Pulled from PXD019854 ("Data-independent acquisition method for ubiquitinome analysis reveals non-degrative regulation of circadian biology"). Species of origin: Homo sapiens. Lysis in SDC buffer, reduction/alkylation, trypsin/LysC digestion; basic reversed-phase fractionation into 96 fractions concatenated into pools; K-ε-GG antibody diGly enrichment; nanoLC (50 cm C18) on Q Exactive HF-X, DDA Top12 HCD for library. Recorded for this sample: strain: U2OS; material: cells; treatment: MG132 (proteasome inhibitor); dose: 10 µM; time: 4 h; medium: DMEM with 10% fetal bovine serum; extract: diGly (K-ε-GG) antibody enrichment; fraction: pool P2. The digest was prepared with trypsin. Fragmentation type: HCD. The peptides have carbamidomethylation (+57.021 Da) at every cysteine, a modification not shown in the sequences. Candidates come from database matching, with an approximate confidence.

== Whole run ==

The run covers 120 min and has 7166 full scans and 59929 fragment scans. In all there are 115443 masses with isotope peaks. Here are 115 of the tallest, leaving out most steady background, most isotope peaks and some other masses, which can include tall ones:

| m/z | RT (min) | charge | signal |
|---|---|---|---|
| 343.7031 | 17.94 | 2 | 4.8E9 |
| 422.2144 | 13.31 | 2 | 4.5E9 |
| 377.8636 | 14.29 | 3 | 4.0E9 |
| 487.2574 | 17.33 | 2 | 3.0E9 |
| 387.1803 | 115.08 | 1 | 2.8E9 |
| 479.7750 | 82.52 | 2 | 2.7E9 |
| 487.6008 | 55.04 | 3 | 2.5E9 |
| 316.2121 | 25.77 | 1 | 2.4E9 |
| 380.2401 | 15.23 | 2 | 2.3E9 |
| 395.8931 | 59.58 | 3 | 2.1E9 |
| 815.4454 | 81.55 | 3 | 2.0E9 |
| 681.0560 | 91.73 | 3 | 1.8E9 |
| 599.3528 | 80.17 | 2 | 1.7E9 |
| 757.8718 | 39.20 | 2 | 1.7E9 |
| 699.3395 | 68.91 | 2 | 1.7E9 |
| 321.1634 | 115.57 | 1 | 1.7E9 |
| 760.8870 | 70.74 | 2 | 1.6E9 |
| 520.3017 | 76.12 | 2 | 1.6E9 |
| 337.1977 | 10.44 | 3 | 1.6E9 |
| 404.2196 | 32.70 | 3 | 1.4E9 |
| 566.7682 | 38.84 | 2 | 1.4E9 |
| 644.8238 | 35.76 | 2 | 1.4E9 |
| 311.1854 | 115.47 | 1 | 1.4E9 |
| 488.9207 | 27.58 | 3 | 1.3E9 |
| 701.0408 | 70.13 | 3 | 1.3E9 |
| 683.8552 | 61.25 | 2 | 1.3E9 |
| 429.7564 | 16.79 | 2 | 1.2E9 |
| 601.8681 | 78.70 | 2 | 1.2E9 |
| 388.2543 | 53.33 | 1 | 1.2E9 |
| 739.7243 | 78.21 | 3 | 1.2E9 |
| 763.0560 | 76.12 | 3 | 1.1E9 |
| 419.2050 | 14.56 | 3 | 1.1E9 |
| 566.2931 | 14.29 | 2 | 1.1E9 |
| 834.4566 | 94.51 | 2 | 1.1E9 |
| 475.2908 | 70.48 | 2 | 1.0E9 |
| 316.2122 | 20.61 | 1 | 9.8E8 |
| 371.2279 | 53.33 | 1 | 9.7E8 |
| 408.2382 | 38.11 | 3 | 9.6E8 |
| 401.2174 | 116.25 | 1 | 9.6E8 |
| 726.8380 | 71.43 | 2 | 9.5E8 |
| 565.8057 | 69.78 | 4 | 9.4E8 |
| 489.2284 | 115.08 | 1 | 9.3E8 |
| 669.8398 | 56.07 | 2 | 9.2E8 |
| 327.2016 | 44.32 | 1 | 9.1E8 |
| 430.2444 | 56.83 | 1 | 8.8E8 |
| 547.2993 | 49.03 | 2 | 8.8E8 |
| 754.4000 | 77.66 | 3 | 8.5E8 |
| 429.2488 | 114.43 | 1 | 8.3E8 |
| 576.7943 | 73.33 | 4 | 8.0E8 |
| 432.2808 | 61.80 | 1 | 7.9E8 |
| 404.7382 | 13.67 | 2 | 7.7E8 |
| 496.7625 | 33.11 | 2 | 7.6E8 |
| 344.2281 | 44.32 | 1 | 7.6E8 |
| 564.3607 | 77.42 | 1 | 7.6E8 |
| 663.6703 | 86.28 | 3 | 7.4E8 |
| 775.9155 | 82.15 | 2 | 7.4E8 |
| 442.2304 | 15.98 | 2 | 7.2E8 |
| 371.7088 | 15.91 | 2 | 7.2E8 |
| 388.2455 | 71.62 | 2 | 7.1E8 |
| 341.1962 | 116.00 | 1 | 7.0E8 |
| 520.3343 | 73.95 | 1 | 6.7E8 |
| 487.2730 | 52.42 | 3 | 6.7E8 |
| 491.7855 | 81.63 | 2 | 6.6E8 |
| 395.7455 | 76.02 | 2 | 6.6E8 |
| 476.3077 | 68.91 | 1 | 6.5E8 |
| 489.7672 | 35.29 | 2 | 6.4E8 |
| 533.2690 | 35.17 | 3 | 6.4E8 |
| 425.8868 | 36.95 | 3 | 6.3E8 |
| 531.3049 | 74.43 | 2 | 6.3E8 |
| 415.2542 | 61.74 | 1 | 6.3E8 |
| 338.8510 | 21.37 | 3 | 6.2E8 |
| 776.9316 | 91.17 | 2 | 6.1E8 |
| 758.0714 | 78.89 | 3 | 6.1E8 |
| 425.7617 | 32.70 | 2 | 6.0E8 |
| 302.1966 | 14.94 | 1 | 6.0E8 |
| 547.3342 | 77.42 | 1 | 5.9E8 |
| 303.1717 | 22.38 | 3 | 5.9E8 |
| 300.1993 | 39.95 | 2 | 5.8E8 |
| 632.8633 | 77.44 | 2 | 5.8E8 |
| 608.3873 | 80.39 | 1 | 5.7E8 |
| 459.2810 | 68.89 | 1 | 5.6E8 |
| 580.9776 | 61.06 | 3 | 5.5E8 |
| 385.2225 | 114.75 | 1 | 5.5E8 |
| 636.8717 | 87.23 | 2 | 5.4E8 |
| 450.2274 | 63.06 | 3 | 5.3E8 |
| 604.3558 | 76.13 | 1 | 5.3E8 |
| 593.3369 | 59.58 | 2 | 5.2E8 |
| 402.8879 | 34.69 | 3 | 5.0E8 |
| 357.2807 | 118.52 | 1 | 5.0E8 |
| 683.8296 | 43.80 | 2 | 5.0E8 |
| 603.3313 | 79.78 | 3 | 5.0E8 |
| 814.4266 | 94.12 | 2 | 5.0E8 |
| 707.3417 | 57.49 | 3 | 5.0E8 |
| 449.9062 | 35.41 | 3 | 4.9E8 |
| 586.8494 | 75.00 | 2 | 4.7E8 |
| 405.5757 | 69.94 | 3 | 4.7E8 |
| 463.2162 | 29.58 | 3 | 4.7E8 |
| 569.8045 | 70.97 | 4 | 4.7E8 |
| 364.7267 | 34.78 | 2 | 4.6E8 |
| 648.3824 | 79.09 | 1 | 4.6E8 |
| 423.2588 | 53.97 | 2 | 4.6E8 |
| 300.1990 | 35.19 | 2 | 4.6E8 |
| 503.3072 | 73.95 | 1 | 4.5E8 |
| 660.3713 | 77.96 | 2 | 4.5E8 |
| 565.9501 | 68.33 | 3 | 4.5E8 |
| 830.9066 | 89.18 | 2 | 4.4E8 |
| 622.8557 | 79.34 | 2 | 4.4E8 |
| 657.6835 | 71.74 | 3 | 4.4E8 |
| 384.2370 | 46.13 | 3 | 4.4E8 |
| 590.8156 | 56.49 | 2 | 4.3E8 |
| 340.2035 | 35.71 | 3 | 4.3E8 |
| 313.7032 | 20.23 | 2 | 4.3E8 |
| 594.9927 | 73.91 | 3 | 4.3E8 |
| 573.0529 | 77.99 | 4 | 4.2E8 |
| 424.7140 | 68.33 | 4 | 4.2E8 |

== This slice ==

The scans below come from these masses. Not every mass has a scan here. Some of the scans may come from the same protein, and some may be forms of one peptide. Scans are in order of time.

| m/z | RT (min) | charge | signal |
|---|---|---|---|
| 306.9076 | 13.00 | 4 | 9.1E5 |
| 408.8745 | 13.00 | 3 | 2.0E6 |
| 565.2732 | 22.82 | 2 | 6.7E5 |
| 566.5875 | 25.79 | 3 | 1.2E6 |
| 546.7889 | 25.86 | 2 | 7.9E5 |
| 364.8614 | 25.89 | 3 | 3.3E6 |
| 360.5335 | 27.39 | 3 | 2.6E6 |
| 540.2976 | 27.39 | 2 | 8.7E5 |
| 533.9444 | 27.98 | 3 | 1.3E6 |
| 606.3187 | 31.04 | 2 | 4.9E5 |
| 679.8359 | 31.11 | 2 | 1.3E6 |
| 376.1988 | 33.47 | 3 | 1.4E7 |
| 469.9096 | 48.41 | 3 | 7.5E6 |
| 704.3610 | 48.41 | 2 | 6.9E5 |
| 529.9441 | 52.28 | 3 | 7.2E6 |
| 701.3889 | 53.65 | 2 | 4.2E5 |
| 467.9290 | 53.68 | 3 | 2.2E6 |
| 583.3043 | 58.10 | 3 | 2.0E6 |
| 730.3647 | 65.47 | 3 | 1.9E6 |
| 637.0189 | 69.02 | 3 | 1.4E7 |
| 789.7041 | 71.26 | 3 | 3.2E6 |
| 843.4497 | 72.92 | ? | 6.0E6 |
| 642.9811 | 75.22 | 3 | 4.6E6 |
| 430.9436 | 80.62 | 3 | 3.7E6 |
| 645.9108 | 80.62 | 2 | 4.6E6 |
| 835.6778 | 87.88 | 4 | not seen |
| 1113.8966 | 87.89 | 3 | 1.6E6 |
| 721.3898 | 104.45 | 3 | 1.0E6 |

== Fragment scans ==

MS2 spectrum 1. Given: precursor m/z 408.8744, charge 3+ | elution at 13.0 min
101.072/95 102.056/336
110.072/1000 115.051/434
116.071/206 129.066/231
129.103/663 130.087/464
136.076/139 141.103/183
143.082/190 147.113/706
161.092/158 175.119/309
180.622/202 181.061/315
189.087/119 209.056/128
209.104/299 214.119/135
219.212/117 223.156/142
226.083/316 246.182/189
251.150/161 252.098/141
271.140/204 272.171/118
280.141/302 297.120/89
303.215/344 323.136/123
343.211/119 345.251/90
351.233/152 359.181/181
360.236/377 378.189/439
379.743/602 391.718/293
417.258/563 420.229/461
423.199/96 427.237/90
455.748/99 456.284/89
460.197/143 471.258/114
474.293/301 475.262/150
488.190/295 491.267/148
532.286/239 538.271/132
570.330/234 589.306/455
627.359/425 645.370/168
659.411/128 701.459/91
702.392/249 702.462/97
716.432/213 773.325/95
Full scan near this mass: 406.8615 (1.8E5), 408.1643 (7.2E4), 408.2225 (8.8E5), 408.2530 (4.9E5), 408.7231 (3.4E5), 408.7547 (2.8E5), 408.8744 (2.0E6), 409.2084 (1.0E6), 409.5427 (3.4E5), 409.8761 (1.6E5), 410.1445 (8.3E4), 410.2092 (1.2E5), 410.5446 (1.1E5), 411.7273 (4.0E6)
Assignment: ENAAHLGDK[+114.0429]R, 0.99
Explained peaks:
m/z 102.06: a1
m/z 110.07: immonium H
m/z 175.12: y1
m/z 226.08: b2-H2O
m/z 280.14: internal AAH
m/z 297.12: b3-H2O
m/z 417.26: y2
m/z 420.23: y6++
m/z 423.20: internal HLGD
m/z 455.75: y7++
m/z 491.27: y8++
m/z 532.29: y3
m/z 589.31: y4
m/z 702.39: y5
Likely co-fragmented peptide: NKEVVVK/2 at m/z 408.25, with y1 147.11, y2 246.18, y3 345.25, b4 471.26, b5 570.33, y6 701.46

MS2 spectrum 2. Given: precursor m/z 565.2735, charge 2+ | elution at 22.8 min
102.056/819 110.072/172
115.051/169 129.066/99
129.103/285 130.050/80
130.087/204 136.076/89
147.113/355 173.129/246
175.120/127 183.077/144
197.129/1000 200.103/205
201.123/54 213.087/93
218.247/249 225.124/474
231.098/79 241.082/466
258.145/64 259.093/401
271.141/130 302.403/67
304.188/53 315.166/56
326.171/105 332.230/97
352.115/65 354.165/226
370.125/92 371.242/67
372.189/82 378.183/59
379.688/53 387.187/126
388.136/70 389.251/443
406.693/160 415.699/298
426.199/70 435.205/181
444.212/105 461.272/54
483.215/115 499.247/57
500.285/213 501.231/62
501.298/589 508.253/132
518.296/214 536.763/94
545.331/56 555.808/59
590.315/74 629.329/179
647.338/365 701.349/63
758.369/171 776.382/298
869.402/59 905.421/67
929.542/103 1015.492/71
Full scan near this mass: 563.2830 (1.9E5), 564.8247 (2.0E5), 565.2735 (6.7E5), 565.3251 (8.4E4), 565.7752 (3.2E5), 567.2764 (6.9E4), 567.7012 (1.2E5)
Assignment: [-17.0265]-QLEEEEK[+114.0429]K, 0.99
Explained peaks:
m/z 102.06: immonium E
m/z 129.10: y1-H2O
m/z 130.09: y1-NH3
m/z 147.11: y1
m/z 197.13: a2
m/z 225.12: b2
m/z 231.10: internal EE-CO
m/z 241.08: internal EE-H2O
m/z 259.09: internal EE
m/z 315.17: y4-H2O++
m/z 326.17: a3
m/z 354.17: b3
m/z 370.13: internal EEE-H2O
m/z 371.24: y2-H2O
m/z 372.19: internal EK[+114.0429]
m/z 379.69: y5-H2O++
m/z 388.14: internal EEE
m/z 389.25: y2
m/z 444.21: y6-H2O++
m/z 483.22: b4
m/z 500.29: y3-H2O
m/z 501.23: internal EEK[+114.0429]
m/z 518.30: y3
m/z 629.33: y4-H2O
m/z 647.34: y4
m/z 758.37: y5-H2O
m/z 776.38: y5
m/z 905.42: y6

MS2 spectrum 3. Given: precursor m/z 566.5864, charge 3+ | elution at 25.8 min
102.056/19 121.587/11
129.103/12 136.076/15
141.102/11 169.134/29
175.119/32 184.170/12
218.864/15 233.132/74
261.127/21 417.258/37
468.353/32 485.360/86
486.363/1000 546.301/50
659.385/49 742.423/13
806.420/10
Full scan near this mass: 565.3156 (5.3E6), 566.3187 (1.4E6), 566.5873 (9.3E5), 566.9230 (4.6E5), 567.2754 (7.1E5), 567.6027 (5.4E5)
Assignment: M[+15.9949]LDTDGNEM[+15.9949]IEK[+114.0429]R, 0.99
Explained peaks:
m/z 102.06: immonium E
m/z 175.12: y1
m/z 233.13: a2
m/z 261.13: b2
m/z 417.26: y2
m/z 546.30: y3
m/z 659.39: y4
m/z 742.42: y5-CH4SO
m/z 806.42: y5

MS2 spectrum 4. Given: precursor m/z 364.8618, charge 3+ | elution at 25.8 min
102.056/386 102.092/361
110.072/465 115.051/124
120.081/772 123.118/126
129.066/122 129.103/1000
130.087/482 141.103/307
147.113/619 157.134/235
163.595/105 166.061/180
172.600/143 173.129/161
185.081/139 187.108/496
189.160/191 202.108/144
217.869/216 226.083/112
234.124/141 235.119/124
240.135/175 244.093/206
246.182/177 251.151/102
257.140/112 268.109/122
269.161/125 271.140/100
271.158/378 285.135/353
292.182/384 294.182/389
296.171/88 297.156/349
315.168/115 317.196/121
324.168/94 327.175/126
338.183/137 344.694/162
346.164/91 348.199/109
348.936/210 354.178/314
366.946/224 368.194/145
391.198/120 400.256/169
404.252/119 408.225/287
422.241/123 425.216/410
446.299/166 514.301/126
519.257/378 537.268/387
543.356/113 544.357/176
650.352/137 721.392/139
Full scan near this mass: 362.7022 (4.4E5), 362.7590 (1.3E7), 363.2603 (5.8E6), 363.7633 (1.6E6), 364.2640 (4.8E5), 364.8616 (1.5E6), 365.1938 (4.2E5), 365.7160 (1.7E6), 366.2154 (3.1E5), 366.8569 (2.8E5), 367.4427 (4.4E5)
Assignment: EK[+114.0429]ALENFK, 0.99
Explained peaks:
m/z 102.06: a1
m/z 120.08: immonium F
m/z 129.10: y1-H2O
m/z 130.09: y1-NH3
m/z 147.11: y1
m/z 294.18: y2
m/z 354.18: b2-H2O
m/z 391.20: y3-NH3
m/z 408.23: y3
m/z 425.22: b3-H2O
m/z 519.26: y4-H2O
m/z 537.27: y4
m/z 650.35: y5
m/z 721.39: y6

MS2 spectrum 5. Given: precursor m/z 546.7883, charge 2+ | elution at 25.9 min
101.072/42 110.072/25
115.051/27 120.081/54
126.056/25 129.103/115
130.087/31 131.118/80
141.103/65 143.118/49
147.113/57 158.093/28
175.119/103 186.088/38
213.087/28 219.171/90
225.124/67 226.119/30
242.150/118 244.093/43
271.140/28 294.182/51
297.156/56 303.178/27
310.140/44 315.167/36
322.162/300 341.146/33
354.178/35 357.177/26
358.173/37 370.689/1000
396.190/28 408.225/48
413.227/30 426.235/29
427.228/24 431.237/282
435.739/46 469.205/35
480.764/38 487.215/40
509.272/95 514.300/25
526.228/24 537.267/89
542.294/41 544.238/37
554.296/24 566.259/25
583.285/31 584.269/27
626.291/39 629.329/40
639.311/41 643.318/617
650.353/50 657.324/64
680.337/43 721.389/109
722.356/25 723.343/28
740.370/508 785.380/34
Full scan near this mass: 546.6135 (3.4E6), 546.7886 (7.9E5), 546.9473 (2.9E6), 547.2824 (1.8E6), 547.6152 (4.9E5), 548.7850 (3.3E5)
The same neutral mass as scan 4, at another charge and at about the same time. Recurring here: that scan's y1, y2, y3, y4, y5 and y6.
Assignment: EK[+114.0429]ALENFK, 0.90
Explained peaks:
m/z 120.08: immonium F
m/z 129.10: y1-H2O
m/z 130.09: y1-NH3
m/z 147.11: y1
m/z 294.18: y2
m/z 354.18: b2-H2O
m/z 408.23: y3
m/z 537.27: y4
m/z 650.35: y5
m/z 721.39: y6

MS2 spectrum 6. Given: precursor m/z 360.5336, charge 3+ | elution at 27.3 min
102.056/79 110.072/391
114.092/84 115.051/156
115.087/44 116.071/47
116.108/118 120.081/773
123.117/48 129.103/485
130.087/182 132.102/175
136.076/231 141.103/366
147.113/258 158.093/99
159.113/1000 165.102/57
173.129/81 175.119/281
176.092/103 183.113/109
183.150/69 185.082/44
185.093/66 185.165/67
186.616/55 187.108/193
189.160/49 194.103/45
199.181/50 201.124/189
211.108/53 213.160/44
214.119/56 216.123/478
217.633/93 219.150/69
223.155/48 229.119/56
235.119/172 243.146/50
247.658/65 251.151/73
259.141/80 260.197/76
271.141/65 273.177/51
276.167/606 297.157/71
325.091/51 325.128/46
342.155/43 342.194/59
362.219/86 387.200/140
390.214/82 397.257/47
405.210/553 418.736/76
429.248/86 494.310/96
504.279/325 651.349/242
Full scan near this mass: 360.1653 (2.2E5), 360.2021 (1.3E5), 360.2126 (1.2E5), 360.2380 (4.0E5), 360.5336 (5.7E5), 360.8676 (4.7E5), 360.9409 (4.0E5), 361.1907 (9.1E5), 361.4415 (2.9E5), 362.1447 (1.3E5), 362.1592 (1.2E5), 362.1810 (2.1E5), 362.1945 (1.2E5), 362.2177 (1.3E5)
Assignment: SVK[+114.0429]FVETR, 0.99
Explained peaks:
m/z 102.06: immonium E
m/z 120.08: immonium F
m/z 158.09: y1-NH3
m/z 159.11: a2
m/z 175.12: y1
m/z 187.11: b2
m/z 194.10: y3-H2O++
m/z 201.12: internal VE-CO
m/z 211.11: internal VE-H2O
m/z 229.12: internal VE
m/z 259.14: y2-NH3
m/z 276.17: y2
m/z 362.22: internal K[+114.0429]F-CO
m/z 387.20: y3-H2O
m/z 390.21: internal K[+114.0429]F
m/z 405.21: y3
m/z 429.25: b3
m/z 504.28: y4
m/z 651.35: y5

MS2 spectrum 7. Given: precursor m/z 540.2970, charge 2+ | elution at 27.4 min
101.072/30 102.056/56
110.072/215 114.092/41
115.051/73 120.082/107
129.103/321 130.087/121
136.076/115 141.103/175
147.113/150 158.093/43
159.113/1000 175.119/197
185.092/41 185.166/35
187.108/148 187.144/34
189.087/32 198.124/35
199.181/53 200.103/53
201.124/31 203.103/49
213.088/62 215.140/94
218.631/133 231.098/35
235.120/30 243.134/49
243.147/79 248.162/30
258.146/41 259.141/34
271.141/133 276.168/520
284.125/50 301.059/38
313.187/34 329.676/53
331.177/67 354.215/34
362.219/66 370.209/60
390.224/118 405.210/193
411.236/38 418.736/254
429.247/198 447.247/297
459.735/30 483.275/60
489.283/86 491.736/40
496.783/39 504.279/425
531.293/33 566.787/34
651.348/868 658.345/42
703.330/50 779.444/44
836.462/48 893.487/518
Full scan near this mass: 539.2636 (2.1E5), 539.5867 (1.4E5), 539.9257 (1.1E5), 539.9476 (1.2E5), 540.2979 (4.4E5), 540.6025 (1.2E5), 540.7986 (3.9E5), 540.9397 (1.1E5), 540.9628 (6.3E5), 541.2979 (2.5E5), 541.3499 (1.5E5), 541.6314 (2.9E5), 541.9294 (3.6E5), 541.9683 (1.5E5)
The same neutral mass as scan 6, at another charge and at about the same time. Recurring here: scan 6's b2, b3, y1, y2, y3, y4 and y5.
Assignment: SVK[+114.0429]FVETR, 0.99
Explained peaks:
m/z 102.06: immonium E
m/z 120.08: immonium F
m/z 158.09: y1-NH3
m/z 159.11: a2
m/z 175.12: y1
m/z 187.11: b2
m/z 203.10: internal ET-CO
m/z 213.09: internal ET-H2O
m/z 231.10: internal ET
m/z 259.14: y2-NH3
m/z 276.17: y2
m/z 405.21: y3
m/z 411.24: b3-H2O
m/z 429.25: b3
m/z 447.25: y6++
m/z 489.28: internal VK[+114.0429]F
m/z 496.78: y7++
m/z 504.28: y4
m/z 531.29: parent-H2O++
m/z 651.35: y5
m/z 893.49: y6

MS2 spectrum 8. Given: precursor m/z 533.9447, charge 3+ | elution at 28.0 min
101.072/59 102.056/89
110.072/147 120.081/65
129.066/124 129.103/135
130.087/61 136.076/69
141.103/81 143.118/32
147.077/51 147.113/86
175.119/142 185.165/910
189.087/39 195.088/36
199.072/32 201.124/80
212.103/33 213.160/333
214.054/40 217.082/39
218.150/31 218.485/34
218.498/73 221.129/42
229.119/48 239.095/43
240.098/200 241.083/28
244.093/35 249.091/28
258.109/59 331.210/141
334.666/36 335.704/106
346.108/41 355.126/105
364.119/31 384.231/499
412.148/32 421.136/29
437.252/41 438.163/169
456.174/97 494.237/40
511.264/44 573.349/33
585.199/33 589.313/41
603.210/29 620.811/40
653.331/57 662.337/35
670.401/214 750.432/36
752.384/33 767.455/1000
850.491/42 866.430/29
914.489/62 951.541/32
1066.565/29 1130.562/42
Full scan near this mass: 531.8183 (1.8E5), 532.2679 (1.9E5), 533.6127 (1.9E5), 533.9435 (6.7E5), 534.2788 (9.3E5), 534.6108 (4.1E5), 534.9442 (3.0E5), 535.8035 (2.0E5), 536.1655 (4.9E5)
Assignment: IVEQDTM[+15.9949]PPK[+114.0429]GVR, 0.99
Explained peaks:
m/z 101.07: immonium Q
m/z 102.06: immonium E
m/z 175.12: y1
m/z 185.17: a2
m/z 189.09: internal DT-CO
m/z 199.07: internal DT-H2O
m/z 201.12: internal VE-CO
m/z 213.16: b2
m/z 217.08: internal DT
m/z 229.12: internal VE
m/z 240.10: internal EQ-H2O
m/z 244.09: internal QD
m/z 249.09: internal TM[+15.9949]
m/z 258.11: internal EQ
m/z 331.21: y3
m/z 335.70: y5++
m/z 346.11: internal DTM[+15.9949]-H2O
m/z 364.12: internal DTM[+15.9949]
m/z 384.23: y6++
m/z 437.25: internal PPK[+114.0429]
m/z 573.35: y4
m/z 620.81: y10-H2O++
m/z 670.40: y5
m/z 750.43: y6-NH3
m/z 767.46: y6
m/z 850.49: y7-CH4SO
m/z 866.43: b8-CH4SO
m/z 914.49: y7
m/z 951.54: y8-CH4SO
m/z 1066.57: y9-CH4SO
m/z 1130.56: y9

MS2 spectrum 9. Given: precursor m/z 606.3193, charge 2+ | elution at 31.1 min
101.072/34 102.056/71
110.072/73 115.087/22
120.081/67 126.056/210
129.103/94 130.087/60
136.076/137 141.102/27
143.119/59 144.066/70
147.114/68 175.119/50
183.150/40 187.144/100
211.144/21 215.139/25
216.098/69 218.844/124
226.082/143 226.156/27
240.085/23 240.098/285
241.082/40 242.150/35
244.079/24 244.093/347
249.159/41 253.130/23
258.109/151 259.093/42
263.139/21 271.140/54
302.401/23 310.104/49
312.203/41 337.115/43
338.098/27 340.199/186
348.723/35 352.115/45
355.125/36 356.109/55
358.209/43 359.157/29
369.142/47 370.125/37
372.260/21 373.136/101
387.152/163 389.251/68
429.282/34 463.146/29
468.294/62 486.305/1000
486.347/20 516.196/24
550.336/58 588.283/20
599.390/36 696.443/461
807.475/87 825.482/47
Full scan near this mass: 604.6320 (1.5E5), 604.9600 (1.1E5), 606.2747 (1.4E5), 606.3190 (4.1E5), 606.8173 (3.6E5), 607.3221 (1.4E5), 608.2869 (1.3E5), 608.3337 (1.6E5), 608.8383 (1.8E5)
Assignment: [+42.0106]-TNEEPLPK[+114.0429]K, 0.99
Explained peaks:
m/z 102.06: immonium E
m/z 129.10: y1-H2O
m/z 130.09: y1-NH3
m/z 144.07: b1
m/z 147.11: y1
m/z 183.15: internal PL-CO
m/z 211.14: internal PL
m/z 216.10: internal NE-CO
m/z 226.08: internal NE-H2O
m/z 240.10: b2-H2O
m/z 241.08: b2-NH3
m/z 244.09: internal NE
m/z 258.11: b2
m/z 259.09: internal EE
m/z 312.20: internal PK[+114.0429]-CO
m/z 340.20: internal PK[+114.0429]
m/z 348.72: y5++
m/z 355.13: internal NEE-H2O
m/z 359.16: a3
m/z 369.14: b3-H2O
m/z 370.13: b3-NH3
m/z 373.14: internal NEE
m/z 387.15: b3
m/z 389.25: y2
m/z 468.29: y3-H2O
m/z 486.31: y3
m/z 516.20: b4
m/z 550.34: internal PLPK[+114.0429]
m/z 599.39: y4
m/z 696.44: y5
m/z 807.48: y6-H2O
m/z 825.48: y6

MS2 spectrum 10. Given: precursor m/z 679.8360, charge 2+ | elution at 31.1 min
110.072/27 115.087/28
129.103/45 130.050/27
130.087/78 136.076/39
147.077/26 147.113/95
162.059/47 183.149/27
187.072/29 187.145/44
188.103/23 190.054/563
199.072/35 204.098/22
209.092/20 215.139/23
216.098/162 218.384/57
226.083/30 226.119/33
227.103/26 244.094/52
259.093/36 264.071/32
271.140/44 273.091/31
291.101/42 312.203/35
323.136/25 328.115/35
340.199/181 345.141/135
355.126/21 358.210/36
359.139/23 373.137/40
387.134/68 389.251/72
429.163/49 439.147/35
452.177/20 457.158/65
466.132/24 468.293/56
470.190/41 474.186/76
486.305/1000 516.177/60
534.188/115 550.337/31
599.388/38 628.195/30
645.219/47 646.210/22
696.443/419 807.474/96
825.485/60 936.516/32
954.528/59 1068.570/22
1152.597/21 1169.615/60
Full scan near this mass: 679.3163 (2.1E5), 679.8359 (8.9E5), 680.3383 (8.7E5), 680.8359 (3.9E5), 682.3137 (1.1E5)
Compared with scan 9, the neutral mass is about 147.03 Da heavier. The peaks in common include scan 9's y1, y2, y3, y4, y5 and y6. Moved by the same mass: that scan's b1 to 291.10 (b2 here), b3 to 534.19 (b4 here).
Assignment: [+42.0106]-M[+15.9949]TNEEPLPK[+114.0429]K, 0.99
Explained peaks:
m/z 129.10: y1-H2O
m/z 130.09: y1-NH3
m/z 147.11: y1
m/z 162.06: a1
m/z 188.10: internal TN-CO
m/z 190.05: b1
m/z 216.10: internal TN
m/z 226.08: internal NE-H2O
m/z 227.10: b2-CH4SO
m/z 244.09: internal NE
m/z 259.09: internal EE
m/z 273.09: b2-H2O
m/z 291.10: b2
m/z 312.20: internal PK[+114.0429]-CO
m/z 340.20: internal PK[+114.0429]
m/z 345.14: internal TNE
m/z 355.13: internal NEE-H2O
m/z 373.14: internal NEE
m/z 387.13: b3-H2O
m/z 389.25: y2
m/z 468.29: y3-H2O
m/z 470.19: b4-CH4SO
m/z 474.19: internal TNEE
m/z 486.31: y3
m/z 516.18: b4-H2O
m/z 534.19: b4
m/z 550.34: internal PLPK[+114.0429]
m/z 599.39: y4
m/z 645.22: b5-H2O
m/z 646.21: b5-NH3
m/z 696.44: y5
m/z 807.47: y6-H2O
m/z 825.49: y6
m/z 936.52: y7-H2O
m/z 954.53: y7
m/z 1068.57: y8
m/z 1152.60: y9-NH3
m/z 1169.62: y9

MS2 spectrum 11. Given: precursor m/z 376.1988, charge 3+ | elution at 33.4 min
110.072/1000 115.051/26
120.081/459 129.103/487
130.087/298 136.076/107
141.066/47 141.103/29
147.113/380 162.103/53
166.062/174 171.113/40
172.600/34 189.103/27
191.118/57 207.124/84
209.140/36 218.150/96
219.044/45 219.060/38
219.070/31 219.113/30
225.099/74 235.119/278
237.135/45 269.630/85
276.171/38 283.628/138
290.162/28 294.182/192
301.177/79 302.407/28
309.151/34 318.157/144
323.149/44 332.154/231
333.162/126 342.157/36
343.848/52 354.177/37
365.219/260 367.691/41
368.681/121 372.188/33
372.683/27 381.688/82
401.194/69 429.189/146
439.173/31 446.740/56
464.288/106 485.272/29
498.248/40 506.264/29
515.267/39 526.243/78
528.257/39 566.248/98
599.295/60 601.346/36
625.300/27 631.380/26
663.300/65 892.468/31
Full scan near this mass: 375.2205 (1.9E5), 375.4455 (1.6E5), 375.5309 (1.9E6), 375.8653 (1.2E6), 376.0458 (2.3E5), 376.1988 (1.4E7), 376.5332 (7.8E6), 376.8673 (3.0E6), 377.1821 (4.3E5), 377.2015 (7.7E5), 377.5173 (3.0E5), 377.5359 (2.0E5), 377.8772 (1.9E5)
Assignment: PHSGFHVAFK, 0.99
Explained peaks:
m/z 110.07: immonium H
m/z 120.08: immonium F
m/z 129.10: y1-H2O
m/z 130.09: y1-NH3
m/z 147.11: y1
m/z 171.11: internal VA
m/z 191.12: internal AF-CO
m/z 207.12: a2
m/z 209.14: internal HV-CO
m/z 219.11: internal AF
m/z 225.10: internal HS
m/z 235.12: b2
m/z 237.14: internal HV
m/z 276.17: y2-H2O
m/z 294.18: y2
m/z 301.18: y5++
m/z 323.15: b6-H2O++
m/z 332.15: b6++
m/z 342.16: internal GFH
m/z 343.85: y9+++
m/z 365.22: y3
m/z 372.68: b7-H2O++
m/z 381.69: b7++
m/z 429.19: internal HSGF
m/z 446.74: y8++
m/z 464.29: y4
m/z 498.25: a5
m/z 506.26: y9-H2O++
m/z 515.27: y9++
m/z 526.24: b5
m/z 601.35: y5
m/z 663.30: b6
m/z 892.47: y8

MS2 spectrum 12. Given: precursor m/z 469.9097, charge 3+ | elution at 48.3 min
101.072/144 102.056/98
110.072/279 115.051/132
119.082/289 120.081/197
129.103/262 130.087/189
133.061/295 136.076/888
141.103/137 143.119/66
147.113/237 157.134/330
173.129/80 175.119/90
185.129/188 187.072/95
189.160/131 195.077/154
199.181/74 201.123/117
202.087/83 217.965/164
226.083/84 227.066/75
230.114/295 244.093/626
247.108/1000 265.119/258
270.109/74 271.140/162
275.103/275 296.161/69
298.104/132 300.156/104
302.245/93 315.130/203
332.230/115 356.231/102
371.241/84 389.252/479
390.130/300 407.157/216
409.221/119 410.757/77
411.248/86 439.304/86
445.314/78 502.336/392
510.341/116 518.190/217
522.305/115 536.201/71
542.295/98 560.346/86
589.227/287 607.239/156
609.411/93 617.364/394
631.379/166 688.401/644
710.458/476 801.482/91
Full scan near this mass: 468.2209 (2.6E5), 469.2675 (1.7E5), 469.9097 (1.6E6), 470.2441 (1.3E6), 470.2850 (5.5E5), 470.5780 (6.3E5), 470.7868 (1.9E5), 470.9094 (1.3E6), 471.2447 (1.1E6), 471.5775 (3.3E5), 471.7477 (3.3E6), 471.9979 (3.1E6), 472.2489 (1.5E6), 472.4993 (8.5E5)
Assignment: EYDQALADLK[+114.0429]K, 0.99
Explained peaks:
m/z 101.07: immonium Q
m/z 102.06: a1
m/z 129.10: y1-H2O
m/z 130.09: y1-NH3
m/z 136.08: immonium Y
m/z 147.11: y1
m/z 265.12: a2
m/z 275.10: b2-H2O
m/z 300.16: internal LAD
m/z 315.13: internal DQA
m/z 371.24: y2-H2O
m/z 389.25: y2
m/z 390.13: b3-H2O
m/z 407.16: internal YDQ
m/z 502.34: y3
m/z 518.19: b4-H2O
m/z 536.20: b4
m/z 542.30: internal ADLK[+114.0429]
m/z 589.23: b5-H2O
m/z 607.24: b5
m/z 617.36: y4
m/z 688.40: y5
m/z 801.48: y6

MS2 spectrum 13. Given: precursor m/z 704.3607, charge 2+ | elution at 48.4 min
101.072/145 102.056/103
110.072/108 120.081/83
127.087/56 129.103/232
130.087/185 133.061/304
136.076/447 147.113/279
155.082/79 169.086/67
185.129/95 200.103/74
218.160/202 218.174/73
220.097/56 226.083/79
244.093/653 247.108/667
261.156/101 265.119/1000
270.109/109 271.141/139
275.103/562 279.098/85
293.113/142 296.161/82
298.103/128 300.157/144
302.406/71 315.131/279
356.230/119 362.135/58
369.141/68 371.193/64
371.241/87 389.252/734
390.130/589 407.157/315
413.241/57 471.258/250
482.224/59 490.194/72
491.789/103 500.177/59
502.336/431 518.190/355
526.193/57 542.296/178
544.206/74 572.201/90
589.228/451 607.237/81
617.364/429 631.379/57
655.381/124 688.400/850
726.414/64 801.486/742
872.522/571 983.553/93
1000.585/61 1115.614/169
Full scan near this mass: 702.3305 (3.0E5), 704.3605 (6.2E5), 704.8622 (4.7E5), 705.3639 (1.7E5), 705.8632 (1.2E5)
The same neutral mass as scan 12, at another charge and at about the same time. Recurring here: scan 12's b5, y1, y2, y3, y4, y5 and y6.
Assignment: EYDQALADLK[+114.0429]K, 0.99
Explained peaks:
m/z 101.07: immonium Q
m/z 102.06: a1
m/z 129.10: y1-H2O
m/z 130.09: y1-NH3
m/z 136.08: immonium Y
m/z 147.11: y1
m/z 185.13: internal AL
m/z 200.10: internal QA
m/z 244.09: internal DQ
m/z 265.12: a2
m/z 275.10: b2-H2O
m/z 279.10: internal YD
m/z 293.11: b2
m/z 300.16: internal LAD
m/z 315.13: internal DQA
m/z 356.23: internal LK[+114.0429]
m/z 371.19: internal ALAD
m/z 371.24: y2-H2O
m/z 389.25: y2
m/z 390.13: b3-H2O
m/z 407.16: internal YDQ
m/z 413.24: internal LADL
m/z 471.26: internal DLK[+114.0429]
m/z 491.79: y8-H2O++
m/z 502.34: y3
m/z 518.19: b4-H2O
m/z 542.30: internal ADLK[+114.0429]
m/z 589.23: b5-H2O
m/z 607.24: b5
m/z 617.36: y4
m/z 688.40: y5
m/z 801.49: y6
m/z 872.52: y7
m/z 983.55: y8-NH3
m/z 1000.59: y8
m/z 1115.61: y9

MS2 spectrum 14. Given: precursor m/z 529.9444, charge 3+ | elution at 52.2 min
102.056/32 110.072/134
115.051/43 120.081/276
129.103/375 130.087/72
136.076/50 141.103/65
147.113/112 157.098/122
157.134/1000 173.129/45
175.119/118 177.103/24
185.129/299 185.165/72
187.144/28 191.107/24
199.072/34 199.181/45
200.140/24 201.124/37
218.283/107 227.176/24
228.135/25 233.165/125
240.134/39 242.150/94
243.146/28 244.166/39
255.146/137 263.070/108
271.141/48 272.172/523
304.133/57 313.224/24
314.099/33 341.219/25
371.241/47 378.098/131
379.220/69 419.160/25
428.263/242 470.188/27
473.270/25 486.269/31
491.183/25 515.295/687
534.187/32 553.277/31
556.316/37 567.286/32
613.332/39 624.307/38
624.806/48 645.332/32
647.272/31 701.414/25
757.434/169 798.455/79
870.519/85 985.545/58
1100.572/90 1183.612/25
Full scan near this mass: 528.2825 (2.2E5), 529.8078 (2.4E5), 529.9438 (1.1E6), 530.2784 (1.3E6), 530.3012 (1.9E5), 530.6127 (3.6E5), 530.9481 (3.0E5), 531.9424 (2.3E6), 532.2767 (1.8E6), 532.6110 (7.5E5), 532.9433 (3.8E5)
Assignment: ALGVM[+15.9949]DDLK[+114.0429]SGVPR, 0.99
Explained peaks:
m/z 129.10: internal GV-CO
m/z 157.10: internal GV
m/z 157.13: a2
m/z 175.12: y1
m/z 185.13: b2
m/z 242.15: b3
m/z 255.15: y2-NH3
m/z 263.07: internal M[+15.9949]D
m/z 272.17: y2
m/z 304.13: internal GVM[+15.9949]
m/z 313.22: a4
m/z 341.22: b4
m/z 371.24: y3
m/z 378.10: internal M[+15.9949]DD
m/z 379.22: y6++
m/z 419.16: internal GVM[+15.9949]D
m/z 428.26: y4
m/z 486.27: internal K[+114.0429]SGV
m/z 491.18: internal M[+15.9949]DDL
m/z 515.30: y5
m/z 624.31: y10++
m/z 624.81: y10++ iso1
m/z 757.43: y6
m/z 870.52: y7
m/z 985.55: y8
m/z 1100.57: y9
m/z 1183.61: y10-CH4SO

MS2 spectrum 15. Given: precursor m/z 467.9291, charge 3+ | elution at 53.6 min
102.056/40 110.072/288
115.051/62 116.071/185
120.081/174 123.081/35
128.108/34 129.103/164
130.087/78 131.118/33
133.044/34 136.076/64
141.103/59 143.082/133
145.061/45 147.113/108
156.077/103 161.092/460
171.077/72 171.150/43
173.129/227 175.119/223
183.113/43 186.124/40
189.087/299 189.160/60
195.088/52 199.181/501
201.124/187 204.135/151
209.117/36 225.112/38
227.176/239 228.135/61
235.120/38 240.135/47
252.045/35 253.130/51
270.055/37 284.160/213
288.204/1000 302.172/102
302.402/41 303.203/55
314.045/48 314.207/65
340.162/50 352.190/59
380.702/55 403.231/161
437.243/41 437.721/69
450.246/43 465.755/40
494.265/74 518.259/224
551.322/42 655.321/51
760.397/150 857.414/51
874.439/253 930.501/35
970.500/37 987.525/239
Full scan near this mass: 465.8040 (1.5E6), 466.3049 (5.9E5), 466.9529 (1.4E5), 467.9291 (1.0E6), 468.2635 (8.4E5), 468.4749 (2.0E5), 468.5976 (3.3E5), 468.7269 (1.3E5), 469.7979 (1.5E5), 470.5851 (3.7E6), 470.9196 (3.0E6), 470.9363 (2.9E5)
Assignment: TSLILNK[+114.0429]DDIR, 0.99
Explained peaks:
m/z 161.09: a2
m/z 171.08: b2-H2O
m/z 173.13: internal SL-CO
m/z 175.12: y1
m/z 183.11: internal SL-H2O
m/z 189.09: b2
m/z 199.18: internal LI-CO
m/z 201.12: internal SL
m/z 227.18: internal LI
m/z 228.14: internal LN
m/z 284.16: b3-H2O
m/z 288.20: y2
m/z 302.17: b3
m/z 314.21: internal SLI
m/z 380.70: y5++
m/z 403.23: y3
m/z 437.72: y6++
m/z 494.27: y7++
m/z 518.26: y4
m/z 760.40: y5
m/z 857.41: y6-NH3
m/z 874.44: y6
m/z 970.50: y7-NH3
m/z 987.53: y7

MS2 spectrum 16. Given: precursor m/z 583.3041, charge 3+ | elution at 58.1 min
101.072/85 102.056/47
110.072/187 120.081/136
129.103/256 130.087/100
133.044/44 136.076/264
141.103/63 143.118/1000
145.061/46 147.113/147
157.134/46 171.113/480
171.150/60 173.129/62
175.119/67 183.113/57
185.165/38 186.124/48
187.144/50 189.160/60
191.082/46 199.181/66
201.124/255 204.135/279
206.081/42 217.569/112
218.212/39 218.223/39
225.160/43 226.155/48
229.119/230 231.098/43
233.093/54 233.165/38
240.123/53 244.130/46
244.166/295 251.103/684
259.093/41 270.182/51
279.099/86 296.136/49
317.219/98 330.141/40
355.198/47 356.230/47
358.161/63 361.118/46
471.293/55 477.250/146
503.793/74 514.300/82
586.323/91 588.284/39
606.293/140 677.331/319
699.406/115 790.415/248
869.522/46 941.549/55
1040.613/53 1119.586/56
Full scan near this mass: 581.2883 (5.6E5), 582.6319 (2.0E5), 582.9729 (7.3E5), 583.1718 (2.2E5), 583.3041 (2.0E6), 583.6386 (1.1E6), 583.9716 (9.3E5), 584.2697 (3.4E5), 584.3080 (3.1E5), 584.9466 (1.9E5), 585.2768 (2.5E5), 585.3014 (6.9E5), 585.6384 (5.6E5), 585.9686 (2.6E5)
Assignment: AVVEETSK[+114.0429]LAECIGK, 0.99
Explained peaks:
m/z 102.06: immonium E
m/z 129.10: y1-H2O
m/z 130.09: y1-NH3
m/z 133.04: immonium C(cam)
m/z 143.12: a2
m/z 147.11: y1
m/z 171.11: b2
m/z 186.12: y2-H2O
m/z 204.14: y2
m/z 270.18: b3
m/z 317.22: y3
m/z 358.16: internal VEE
m/z 361.12: internal AEC
m/z 477.25: y4
m/z 514.30: internal SK[+114.0429]LA
m/z 588.28: y5-H2O
m/z 606.29: y5
m/z 677.33: y6
m/z 790.42: y7
m/z 1119.59: y9

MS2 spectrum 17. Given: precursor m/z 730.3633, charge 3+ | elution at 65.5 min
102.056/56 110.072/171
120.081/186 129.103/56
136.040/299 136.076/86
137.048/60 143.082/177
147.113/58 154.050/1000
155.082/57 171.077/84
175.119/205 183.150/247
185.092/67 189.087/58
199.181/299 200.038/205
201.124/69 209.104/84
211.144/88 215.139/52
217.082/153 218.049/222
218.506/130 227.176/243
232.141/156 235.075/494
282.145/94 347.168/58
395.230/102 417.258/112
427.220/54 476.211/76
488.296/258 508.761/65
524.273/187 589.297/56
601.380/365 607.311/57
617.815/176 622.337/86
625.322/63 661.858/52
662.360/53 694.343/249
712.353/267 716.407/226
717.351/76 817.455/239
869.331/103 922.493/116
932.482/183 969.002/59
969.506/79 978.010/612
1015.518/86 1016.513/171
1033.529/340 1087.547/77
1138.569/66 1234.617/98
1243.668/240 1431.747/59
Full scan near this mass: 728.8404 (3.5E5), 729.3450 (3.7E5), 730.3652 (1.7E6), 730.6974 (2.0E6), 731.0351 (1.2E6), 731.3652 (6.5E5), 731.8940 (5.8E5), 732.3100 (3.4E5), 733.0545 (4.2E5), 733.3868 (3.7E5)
Assignment: SM[+15.9949]PPSLETSPITDTDLAK[+114.0429]R, 0.99
Explained peaks:
m/z 102.06: immonium E
m/z 171.08: b2-CH4SO
m/z 175.12: y1
m/z 235.08: b2
m/z 282.15: internal PPS
m/z 395.23: internal PPSL
m/z 417.26: y2
m/z 427.22: internal PSLE
m/z 488.30: y3
m/z 524.27: internal PPSLE
m/z 601.38: y4
m/z 622.34: y10++
m/z 625.32: internal PPSLET
m/z 694.34: b7-CH4SO
m/z 716.41: y5
m/z 817.46: y6
m/z 932.48: y7
m/z 969.00: y17-H2O++
m/z 969.51: y17-NH3++
m/z 978.01: y17++
m/z 1015.52: y8-H2O
m/z 1016.51: y8-NH3
m/z 1033.53: y8
m/z 1243.67: y10
m/z 1431.75: y12

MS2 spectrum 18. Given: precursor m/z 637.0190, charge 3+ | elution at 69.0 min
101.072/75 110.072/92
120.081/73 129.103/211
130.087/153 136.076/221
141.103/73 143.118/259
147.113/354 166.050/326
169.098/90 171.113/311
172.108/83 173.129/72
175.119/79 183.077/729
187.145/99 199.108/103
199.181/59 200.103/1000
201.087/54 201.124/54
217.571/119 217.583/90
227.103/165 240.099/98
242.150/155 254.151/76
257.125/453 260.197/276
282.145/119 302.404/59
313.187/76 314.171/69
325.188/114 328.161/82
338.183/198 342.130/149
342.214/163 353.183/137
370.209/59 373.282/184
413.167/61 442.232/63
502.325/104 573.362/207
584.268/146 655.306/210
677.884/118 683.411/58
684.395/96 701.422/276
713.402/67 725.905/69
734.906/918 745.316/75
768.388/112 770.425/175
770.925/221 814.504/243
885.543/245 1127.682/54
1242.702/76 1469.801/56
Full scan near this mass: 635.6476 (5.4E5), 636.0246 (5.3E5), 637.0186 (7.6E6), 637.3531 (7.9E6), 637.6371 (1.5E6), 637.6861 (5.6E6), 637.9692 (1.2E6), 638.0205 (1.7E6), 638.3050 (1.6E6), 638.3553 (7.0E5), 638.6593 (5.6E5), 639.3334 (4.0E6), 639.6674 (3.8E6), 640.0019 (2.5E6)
Assignment: AQGIAPEDK[+114.0429]AIQAELLK, 0.99
Explained peaks:
m/z 101.07: immonium Q
m/z 129.10: y1-H2O
m/z 130.09: y1-NH3
m/z 141.10: internal AP-CO
m/z 143.12: internal GI-CO
m/z 147.11: y1
m/z 169.10: internal AP
m/z 171.11: internal GI
m/z 172.11: a2
m/z 183.08: b2-NH3
m/z 187.15: y3++
m/z 199.11: internal PE-CO
m/z 200.10: b2
m/z 201.09: internal AE
m/z 227.10: internal PE
m/z 240.10: b3-NH3
m/z 242.15: internal IQ
m/z 257.13: b3
m/z 260.20: y2
m/z 313.19: internal AIQ
m/z 314.17: internal AEL
m/z 342.13: internal PED
m/z 342.21: a4
m/z 353.18: b4-NH3
m/z 370.21: b4
m/z 373.28: y3
m/z 413.17: internal APED
m/z 442.23: internal IQAE
m/z 502.33: y4
m/z 573.36: y5
m/z 584.27: internal PEDK[+114.0429]
m/z 655.31: internal PEDK[+114.0429]A
m/z 683.41: y6-H2O
m/z 684.40: y6-NH3
m/z 701.42: y6
m/z 725.91: y12-H2O++
m/z 734.91: y12++
m/z 768.39: internal PEDK[+114.0429]AI
m/z 770.43: y13++
m/z 770.93: y13++ iso1
m/z 814.50: y7
m/z 885.54: y8
m/z 1127.68: y9
m/z 1242.70: y10

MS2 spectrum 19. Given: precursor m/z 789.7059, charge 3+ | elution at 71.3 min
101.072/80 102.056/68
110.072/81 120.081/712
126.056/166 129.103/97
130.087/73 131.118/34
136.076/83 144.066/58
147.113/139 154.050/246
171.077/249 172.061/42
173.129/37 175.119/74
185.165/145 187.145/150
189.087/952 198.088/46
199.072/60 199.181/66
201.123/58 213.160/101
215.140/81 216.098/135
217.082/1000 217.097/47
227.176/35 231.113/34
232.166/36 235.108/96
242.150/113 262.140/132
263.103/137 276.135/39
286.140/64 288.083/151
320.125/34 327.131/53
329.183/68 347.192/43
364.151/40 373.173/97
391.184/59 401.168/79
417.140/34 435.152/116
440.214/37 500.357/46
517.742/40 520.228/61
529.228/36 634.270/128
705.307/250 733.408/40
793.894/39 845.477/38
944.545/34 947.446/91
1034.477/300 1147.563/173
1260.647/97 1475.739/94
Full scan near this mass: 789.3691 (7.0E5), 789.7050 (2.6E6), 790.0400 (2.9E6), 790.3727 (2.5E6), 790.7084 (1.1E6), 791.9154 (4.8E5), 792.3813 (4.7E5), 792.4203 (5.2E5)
Assignment: SEFDGDLQSQLLSK[+114.0429]ANEEDK, 0.99
Explained peaks:
m/z 101.07: immonium Q
m/z 102.06: immonium E
m/z 120.08: immonium F
m/z 129.10: y1-H2O
m/z 130.09: y1-NH3
m/z 147.11: y1
m/z 173.13: internal LS-CO
m/z 189.09: a2
m/z 198.09: internal QS-H2O
m/z 199.07: b2-H2O
m/z 199.18: internal LL-CO
m/z 201.12: internal LS
m/z 216.10: internal QS
m/z 217.08: b2
m/z 227.18: internal LL
m/z 235.11: internal FD-CO
m/z 242.15: internal LQ
m/z 262.14: y2
m/z 263.10: internal FD
m/z 286.14: internal GDL
m/z 288.08: internal DGD
m/z 320.13: internal FDG
m/z 329.18: internal LQS
m/z 364.15: b3
m/z 373.17: y3-H2O
m/z 391.18: y3
m/z 401.17: internal DGDL
m/z 435.15: internal FDGD
m/z 517.74: y8++
m/z 520.23: y4
m/z 634.27: y5
m/z 705.31: y6
m/z 793.89: y13-NH3++
m/z 947.45: y7
m/z 1034.48: y8
m/z 1147.56: y9
m/z 1260.65: y10
m/z 1475.74: y12

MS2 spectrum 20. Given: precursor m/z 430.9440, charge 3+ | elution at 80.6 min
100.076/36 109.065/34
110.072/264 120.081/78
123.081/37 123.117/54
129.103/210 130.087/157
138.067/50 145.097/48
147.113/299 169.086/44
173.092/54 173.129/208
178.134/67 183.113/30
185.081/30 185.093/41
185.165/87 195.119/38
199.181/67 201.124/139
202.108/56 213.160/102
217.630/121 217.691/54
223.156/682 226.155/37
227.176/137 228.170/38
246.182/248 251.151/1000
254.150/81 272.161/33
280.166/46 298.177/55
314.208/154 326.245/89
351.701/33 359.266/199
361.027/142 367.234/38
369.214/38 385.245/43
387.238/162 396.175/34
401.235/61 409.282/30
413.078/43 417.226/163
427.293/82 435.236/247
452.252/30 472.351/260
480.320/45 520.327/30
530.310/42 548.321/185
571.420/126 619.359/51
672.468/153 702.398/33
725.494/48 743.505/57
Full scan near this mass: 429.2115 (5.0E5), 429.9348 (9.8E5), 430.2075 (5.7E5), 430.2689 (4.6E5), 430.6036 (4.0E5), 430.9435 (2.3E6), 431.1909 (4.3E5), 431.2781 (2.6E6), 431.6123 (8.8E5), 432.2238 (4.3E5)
Assignment: HIPSLATVILVK, 0.99
Explained peaks:
m/z 110.07: immonium H
m/z 129.10: y1-H2O
m/z 130.09: y1-NH3
m/z 145.10: internal AT-CO
m/z 147.11: y1
m/z 173.09: internal AT
m/z 173.13: internal SL-CO
m/z 183.11: internal SL-H2O
m/z 185.09: internal PS
m/z 185.17: internal VI-CO
m/z 199.18: internal IL-CO
m/z 201.12: internal SL
m/z 213.16: internal VI
m/z 223.16: a2
m/z 227.18: internal IL
m/z 228.17: y2-H2O
m/z 246.18: y2
m/z 251.15: b2
m/z 254.15: internal SLA-H2O
m/z 272.16: internal SLA
m/z 280.17: internal IPS-H2O
m/z 298.18: internal IPS
m/z 314.21: internal TVI
m/z 326.25: internal VIL
m/z 351.70: b7-H2O++
m/z 359.27: y3
m/z 369.21: internal PSLA
m/z 385.25: internal LATV
m/z 401.24: b8-H2O++
m/z 417.23: b4-H2O
m/z 427.29: internal TVIL
m/z 435.24: b4
m/z 472.35: y4
m/z 520.33: a5
m/z 530.31: b5-H2O
m/z 548.32: b5
m/z 571.42: y5
m/z 619.36: b6
m/z 672.47: y6
m/z 702.40: b7-H2O
m/z 725.49: y7-H2O
m/z 743.51: y7

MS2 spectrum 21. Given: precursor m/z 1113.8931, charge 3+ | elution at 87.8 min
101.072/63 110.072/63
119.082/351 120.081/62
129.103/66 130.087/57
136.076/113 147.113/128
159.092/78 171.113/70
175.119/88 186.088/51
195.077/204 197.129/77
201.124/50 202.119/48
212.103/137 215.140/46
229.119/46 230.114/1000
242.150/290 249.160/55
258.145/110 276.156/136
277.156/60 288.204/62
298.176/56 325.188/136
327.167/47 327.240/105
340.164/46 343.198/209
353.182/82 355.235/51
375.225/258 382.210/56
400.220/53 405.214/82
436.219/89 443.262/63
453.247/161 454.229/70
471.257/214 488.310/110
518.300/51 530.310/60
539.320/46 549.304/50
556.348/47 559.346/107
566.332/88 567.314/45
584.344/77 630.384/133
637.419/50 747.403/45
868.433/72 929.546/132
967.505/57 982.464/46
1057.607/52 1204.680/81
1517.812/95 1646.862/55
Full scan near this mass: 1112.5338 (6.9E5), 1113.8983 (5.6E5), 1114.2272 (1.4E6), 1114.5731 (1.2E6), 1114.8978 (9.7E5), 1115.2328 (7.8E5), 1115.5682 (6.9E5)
Assignment: TQLGAIYIDASCLTWEGQQFQGK[+114.0429]AAIVEK, 0.99
Explained peaks:
m/z 101.07: immonium Q
m/z 120.08: immonium F
m/z 129.10: y1-H2O
m/z 130.09: y1-NH3
m/z 136.08: immonium Y
m/z 147.11: y1
m/z 159.09: immonium W
m/z 171.11: internal LG
m/z 186.09: internal GQ
m/z 197.13: internal LT-H2O
m/z 201.12: internal ID-CO
m/z 202.12: a2
m/z 212.10: b2-H2O
m/z 215.14: internal LT
m/z 229.12: internal ID
m/z 230.11: b2
m/z 242.15: internal QL
m/z 249.16: internal IY-CO
m/z 258.15: y2-H2O
m/z 276.16: y2
m/z 277.16: internal IY
m/z 325.19: b3-H2O
m/z 343.20: b3
m/z 355.24: internal LGAI
m/z 375.23: y3
m/z 382.21: b4-H2O
m/z 400.22: b4
m/z 405.21: internal GAIY
m/z 443.26: a5
m/z 453.25: b5-H2O
m/z 454.23: b5-NH3
m/z 471.26: b5
m/z 488.31: y4
m/z 556.35: a6
m/z 559.35: y5
m/z 566.33: b6-H2O
m/z 567.31: b6-NH3
m/z 584.34: b6
m/z 630.38: y6
m/z 747.40: b7
m/z 929.55: y8
m/z 1057.61: y9
m/z 1204.68: y10
m/z 1517.81: y13
m/z 1646.86: y14

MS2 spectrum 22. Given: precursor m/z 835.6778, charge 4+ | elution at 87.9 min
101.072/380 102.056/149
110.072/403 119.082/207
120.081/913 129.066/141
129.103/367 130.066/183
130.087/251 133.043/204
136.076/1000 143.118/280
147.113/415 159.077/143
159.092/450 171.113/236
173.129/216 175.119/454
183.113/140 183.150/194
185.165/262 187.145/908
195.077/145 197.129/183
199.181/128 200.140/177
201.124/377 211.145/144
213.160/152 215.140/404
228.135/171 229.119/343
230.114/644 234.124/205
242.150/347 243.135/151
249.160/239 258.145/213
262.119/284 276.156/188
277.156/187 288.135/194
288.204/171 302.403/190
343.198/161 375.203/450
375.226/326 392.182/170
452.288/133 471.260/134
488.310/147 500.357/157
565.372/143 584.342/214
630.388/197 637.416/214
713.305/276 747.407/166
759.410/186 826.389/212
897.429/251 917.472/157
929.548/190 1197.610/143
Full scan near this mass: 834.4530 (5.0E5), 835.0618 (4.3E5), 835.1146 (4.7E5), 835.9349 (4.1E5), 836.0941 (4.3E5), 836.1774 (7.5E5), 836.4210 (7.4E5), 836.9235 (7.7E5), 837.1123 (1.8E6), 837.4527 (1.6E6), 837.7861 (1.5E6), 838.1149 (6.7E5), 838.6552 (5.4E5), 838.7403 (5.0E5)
Same neutral mass as scan 21, at another charge and at about the same time. The peaks in common include that scan's b6, b7, y1, y2, y3, y4, y6 and y8.
Assignment: TQLGAIYIDASCLTWEGQQFQGK[+114.0429]AAIVEK, 0.90
Explained peaks:
m/z 101.07: immonium Q
m/z 102.06: immonium E
m/z 120.08: immonium F
m/z 129.10: y1-H2O
m/z 130.09: y1-NH3
m/z 133.04: immonium C(cam)
m/z 136.08: immonium Y
m/z 147.11: y1
m/z 159.09: immonium W
m/z 230.11: b2
m/z 242.15: internal LGA
m/z 258.15: y2-H2O
m/z 276.16: y2
m/z 343.20: b3
m/z 375.23: y3
m/z 392.18: internal YID
m/z 471.26: b5
m/z 488.31: y4
m/z 584.34: b6
m/z 630.39: y6
m/z 747.41: b7
m/z 759.41: y13++
m/z 929.55: y8

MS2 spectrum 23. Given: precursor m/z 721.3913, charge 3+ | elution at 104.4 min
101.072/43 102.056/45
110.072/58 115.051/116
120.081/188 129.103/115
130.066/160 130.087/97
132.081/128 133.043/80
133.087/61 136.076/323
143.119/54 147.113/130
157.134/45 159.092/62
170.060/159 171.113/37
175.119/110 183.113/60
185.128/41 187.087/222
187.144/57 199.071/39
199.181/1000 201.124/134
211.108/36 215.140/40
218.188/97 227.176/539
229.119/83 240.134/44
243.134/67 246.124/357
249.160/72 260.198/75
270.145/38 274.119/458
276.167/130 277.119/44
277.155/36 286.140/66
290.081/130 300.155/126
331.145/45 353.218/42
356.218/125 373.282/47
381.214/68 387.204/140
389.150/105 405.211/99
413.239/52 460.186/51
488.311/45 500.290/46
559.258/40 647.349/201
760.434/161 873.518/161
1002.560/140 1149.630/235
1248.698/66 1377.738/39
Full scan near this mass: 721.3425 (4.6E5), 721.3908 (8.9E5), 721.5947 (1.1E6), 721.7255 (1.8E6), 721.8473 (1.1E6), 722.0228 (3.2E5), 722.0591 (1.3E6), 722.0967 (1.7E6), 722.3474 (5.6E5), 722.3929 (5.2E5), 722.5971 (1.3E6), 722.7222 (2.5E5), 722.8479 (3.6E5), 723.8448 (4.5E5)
Assignment: IIEVGLCEVFELIK[+114.0429]ETR, 0.99
Explained peaks:
m/z 102.06: immonium E
m/z 120.08: immonium F
m/z 133.04: immonium C(cam)
m/z 143.12: internal GL-CO
m/z 171.11: internal GL
m/z 175.12: y1
m/z 199.18: a2
m/z 201.12: internal EV-CO
m/z 211.11: internal EV-H2O
m/z 215.14: internal IE-CO
m/z 227.18: b2
m/z 229.12: internal EV
m/z 243.13: internal IE
m/z 276.17: y2
m/z 277.12: internal FE
m/z 286.14: internal EVG
m/z 290.08: internal CE
m/z 331.15: internal GLC
m/z 356.22: b3
m/z 387.20: y3-H2O
m/z 389.15: internal CEV
m/z 405.21: y3
m/z 460.19: internal GLCE
m/z 647.35: y4
m/z 760.43: y5
m/z 873.52: y6
m/z 1002.56: y7
m/z 1149.63: y8
m/z 1248.70: y9
m/z 1377.74: y10

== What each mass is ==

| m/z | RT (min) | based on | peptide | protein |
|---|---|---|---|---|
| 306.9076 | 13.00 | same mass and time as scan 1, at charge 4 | ENAAHLGDK[+114.0429]R | TRIM39 |
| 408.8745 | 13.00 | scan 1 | ENAAHLGDK[+114.0429]R | TRIM39 |
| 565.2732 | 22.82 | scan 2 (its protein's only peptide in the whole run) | [-17.0265]-QLEEEEK[+114.0429]K | MPHOSPH6 (rests on one peptide) |
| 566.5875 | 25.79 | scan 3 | M[+15.9949]LDTDGNEM[+15.9949]IEK[+114.0429]R | MICU2 |
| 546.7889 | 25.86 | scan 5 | EK[+114.0429]ALENFK | DDX43 |
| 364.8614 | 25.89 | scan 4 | EK[+114.0429]ALENFK | DDX43 |
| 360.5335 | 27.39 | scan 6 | SVK[+114.0429]FVETR | TRIM39 |
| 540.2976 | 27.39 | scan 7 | SVK[+114.0429]FVETR | TRIM39 |
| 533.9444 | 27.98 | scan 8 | IVEQDTM[+15.9949]PPK[+114.0429]GVR | DDX3X (or a close relative) |
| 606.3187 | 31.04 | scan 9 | [+42.0106]-TNEEPLPK[+114.0429]K | WTAP |
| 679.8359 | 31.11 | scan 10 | [+42.0106]-M[+15.9949]TNEEPLPK[+114.0429]K | WTAP |
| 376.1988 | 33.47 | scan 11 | PHSGFHVAFK | MICU2 |
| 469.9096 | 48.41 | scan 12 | EYDQALADLK[+114.0429]K | PPID |
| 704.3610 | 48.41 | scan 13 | EYDQALADLK[+114.0429]K | PPID |
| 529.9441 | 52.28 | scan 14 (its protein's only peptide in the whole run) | ALGVM[+15.9949]DDLK[+114.0429]SGVPR | MGAT1 (rests on one peptide) |
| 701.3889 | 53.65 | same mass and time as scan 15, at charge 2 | TSLILNK[+114.0429]DDIR | MYCBP2 |
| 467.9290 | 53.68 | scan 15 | TSLILNK[+114.0429]DDIR | MYCBP2 |
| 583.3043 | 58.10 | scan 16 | AVVEETSK[+114.0429]LAECIGK | MYCBP2 |
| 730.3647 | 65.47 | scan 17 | SM[+15.9949]PPSLETSPITDTDLAK[+114.0429]R | MYCBP2 |
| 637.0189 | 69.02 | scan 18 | AQGIAPEDK[+114.0429]AIQAELLK | PPID |
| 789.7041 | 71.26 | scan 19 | SEFDGDLQSQLLSK[+114.0429]ANEEDK | MYCBP2 |
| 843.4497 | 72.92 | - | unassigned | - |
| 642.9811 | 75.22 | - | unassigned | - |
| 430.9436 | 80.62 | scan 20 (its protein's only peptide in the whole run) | HIPSLATVILVK | CAMKK2 (rests on one peptide) |
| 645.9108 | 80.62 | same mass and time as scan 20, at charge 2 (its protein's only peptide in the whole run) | HIPSLATVILVK | CAMKK2 (rests on one peptide) |
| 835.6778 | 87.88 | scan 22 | TQLGAIYIDASCLTWEGQQFQGK[+114.0429]AAIVEK | NUTF2 |
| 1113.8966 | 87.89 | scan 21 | TQLGAIYIDASCLTWEGQQFQGK[+114.0429]AAIVEK | NUTF2 |
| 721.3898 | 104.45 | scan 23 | IIEVGLCEVFELIK[+114.0429]ETR | MYCBP2 |

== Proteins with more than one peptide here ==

- Scans 1, 6 and 7: 2 peptides of E3 ubiquitin-protein ligase TRIM39 (TRIM39, Q9HCM9). These scans cover residues 228-237 and 358-365 of its 518 residues.
- Scans 3 and 11: 2 peptides of Calcium uptake protein 2, mitochondrial (MICU2, Q8IYU8). These scans cover residues 173-195 of its 434 residues.
- Scans 9 and 10: 2 peptides of Pre-mRNA-splicing regulator WTAP (WTAP, Q15007). These scans cover residues 1-10 of its 396 residues.
- Scans 12, 13 and 18: 2 peptides of Peptidyl-prolyl cis-trans isomerase D (PPID, Q08752). These scans cover residues 322-349 of its 370 residues.
- Scans 15, 16, 17, 19 and 23: 5 peptides of E3 ubiquitin-protein ligase MYCBP2 (MYCBP2, O75592). These scans cover residues 199-215, 1486-1500, 1885-1904, 2270-2280 and 3452-3470 of its 4678 residues.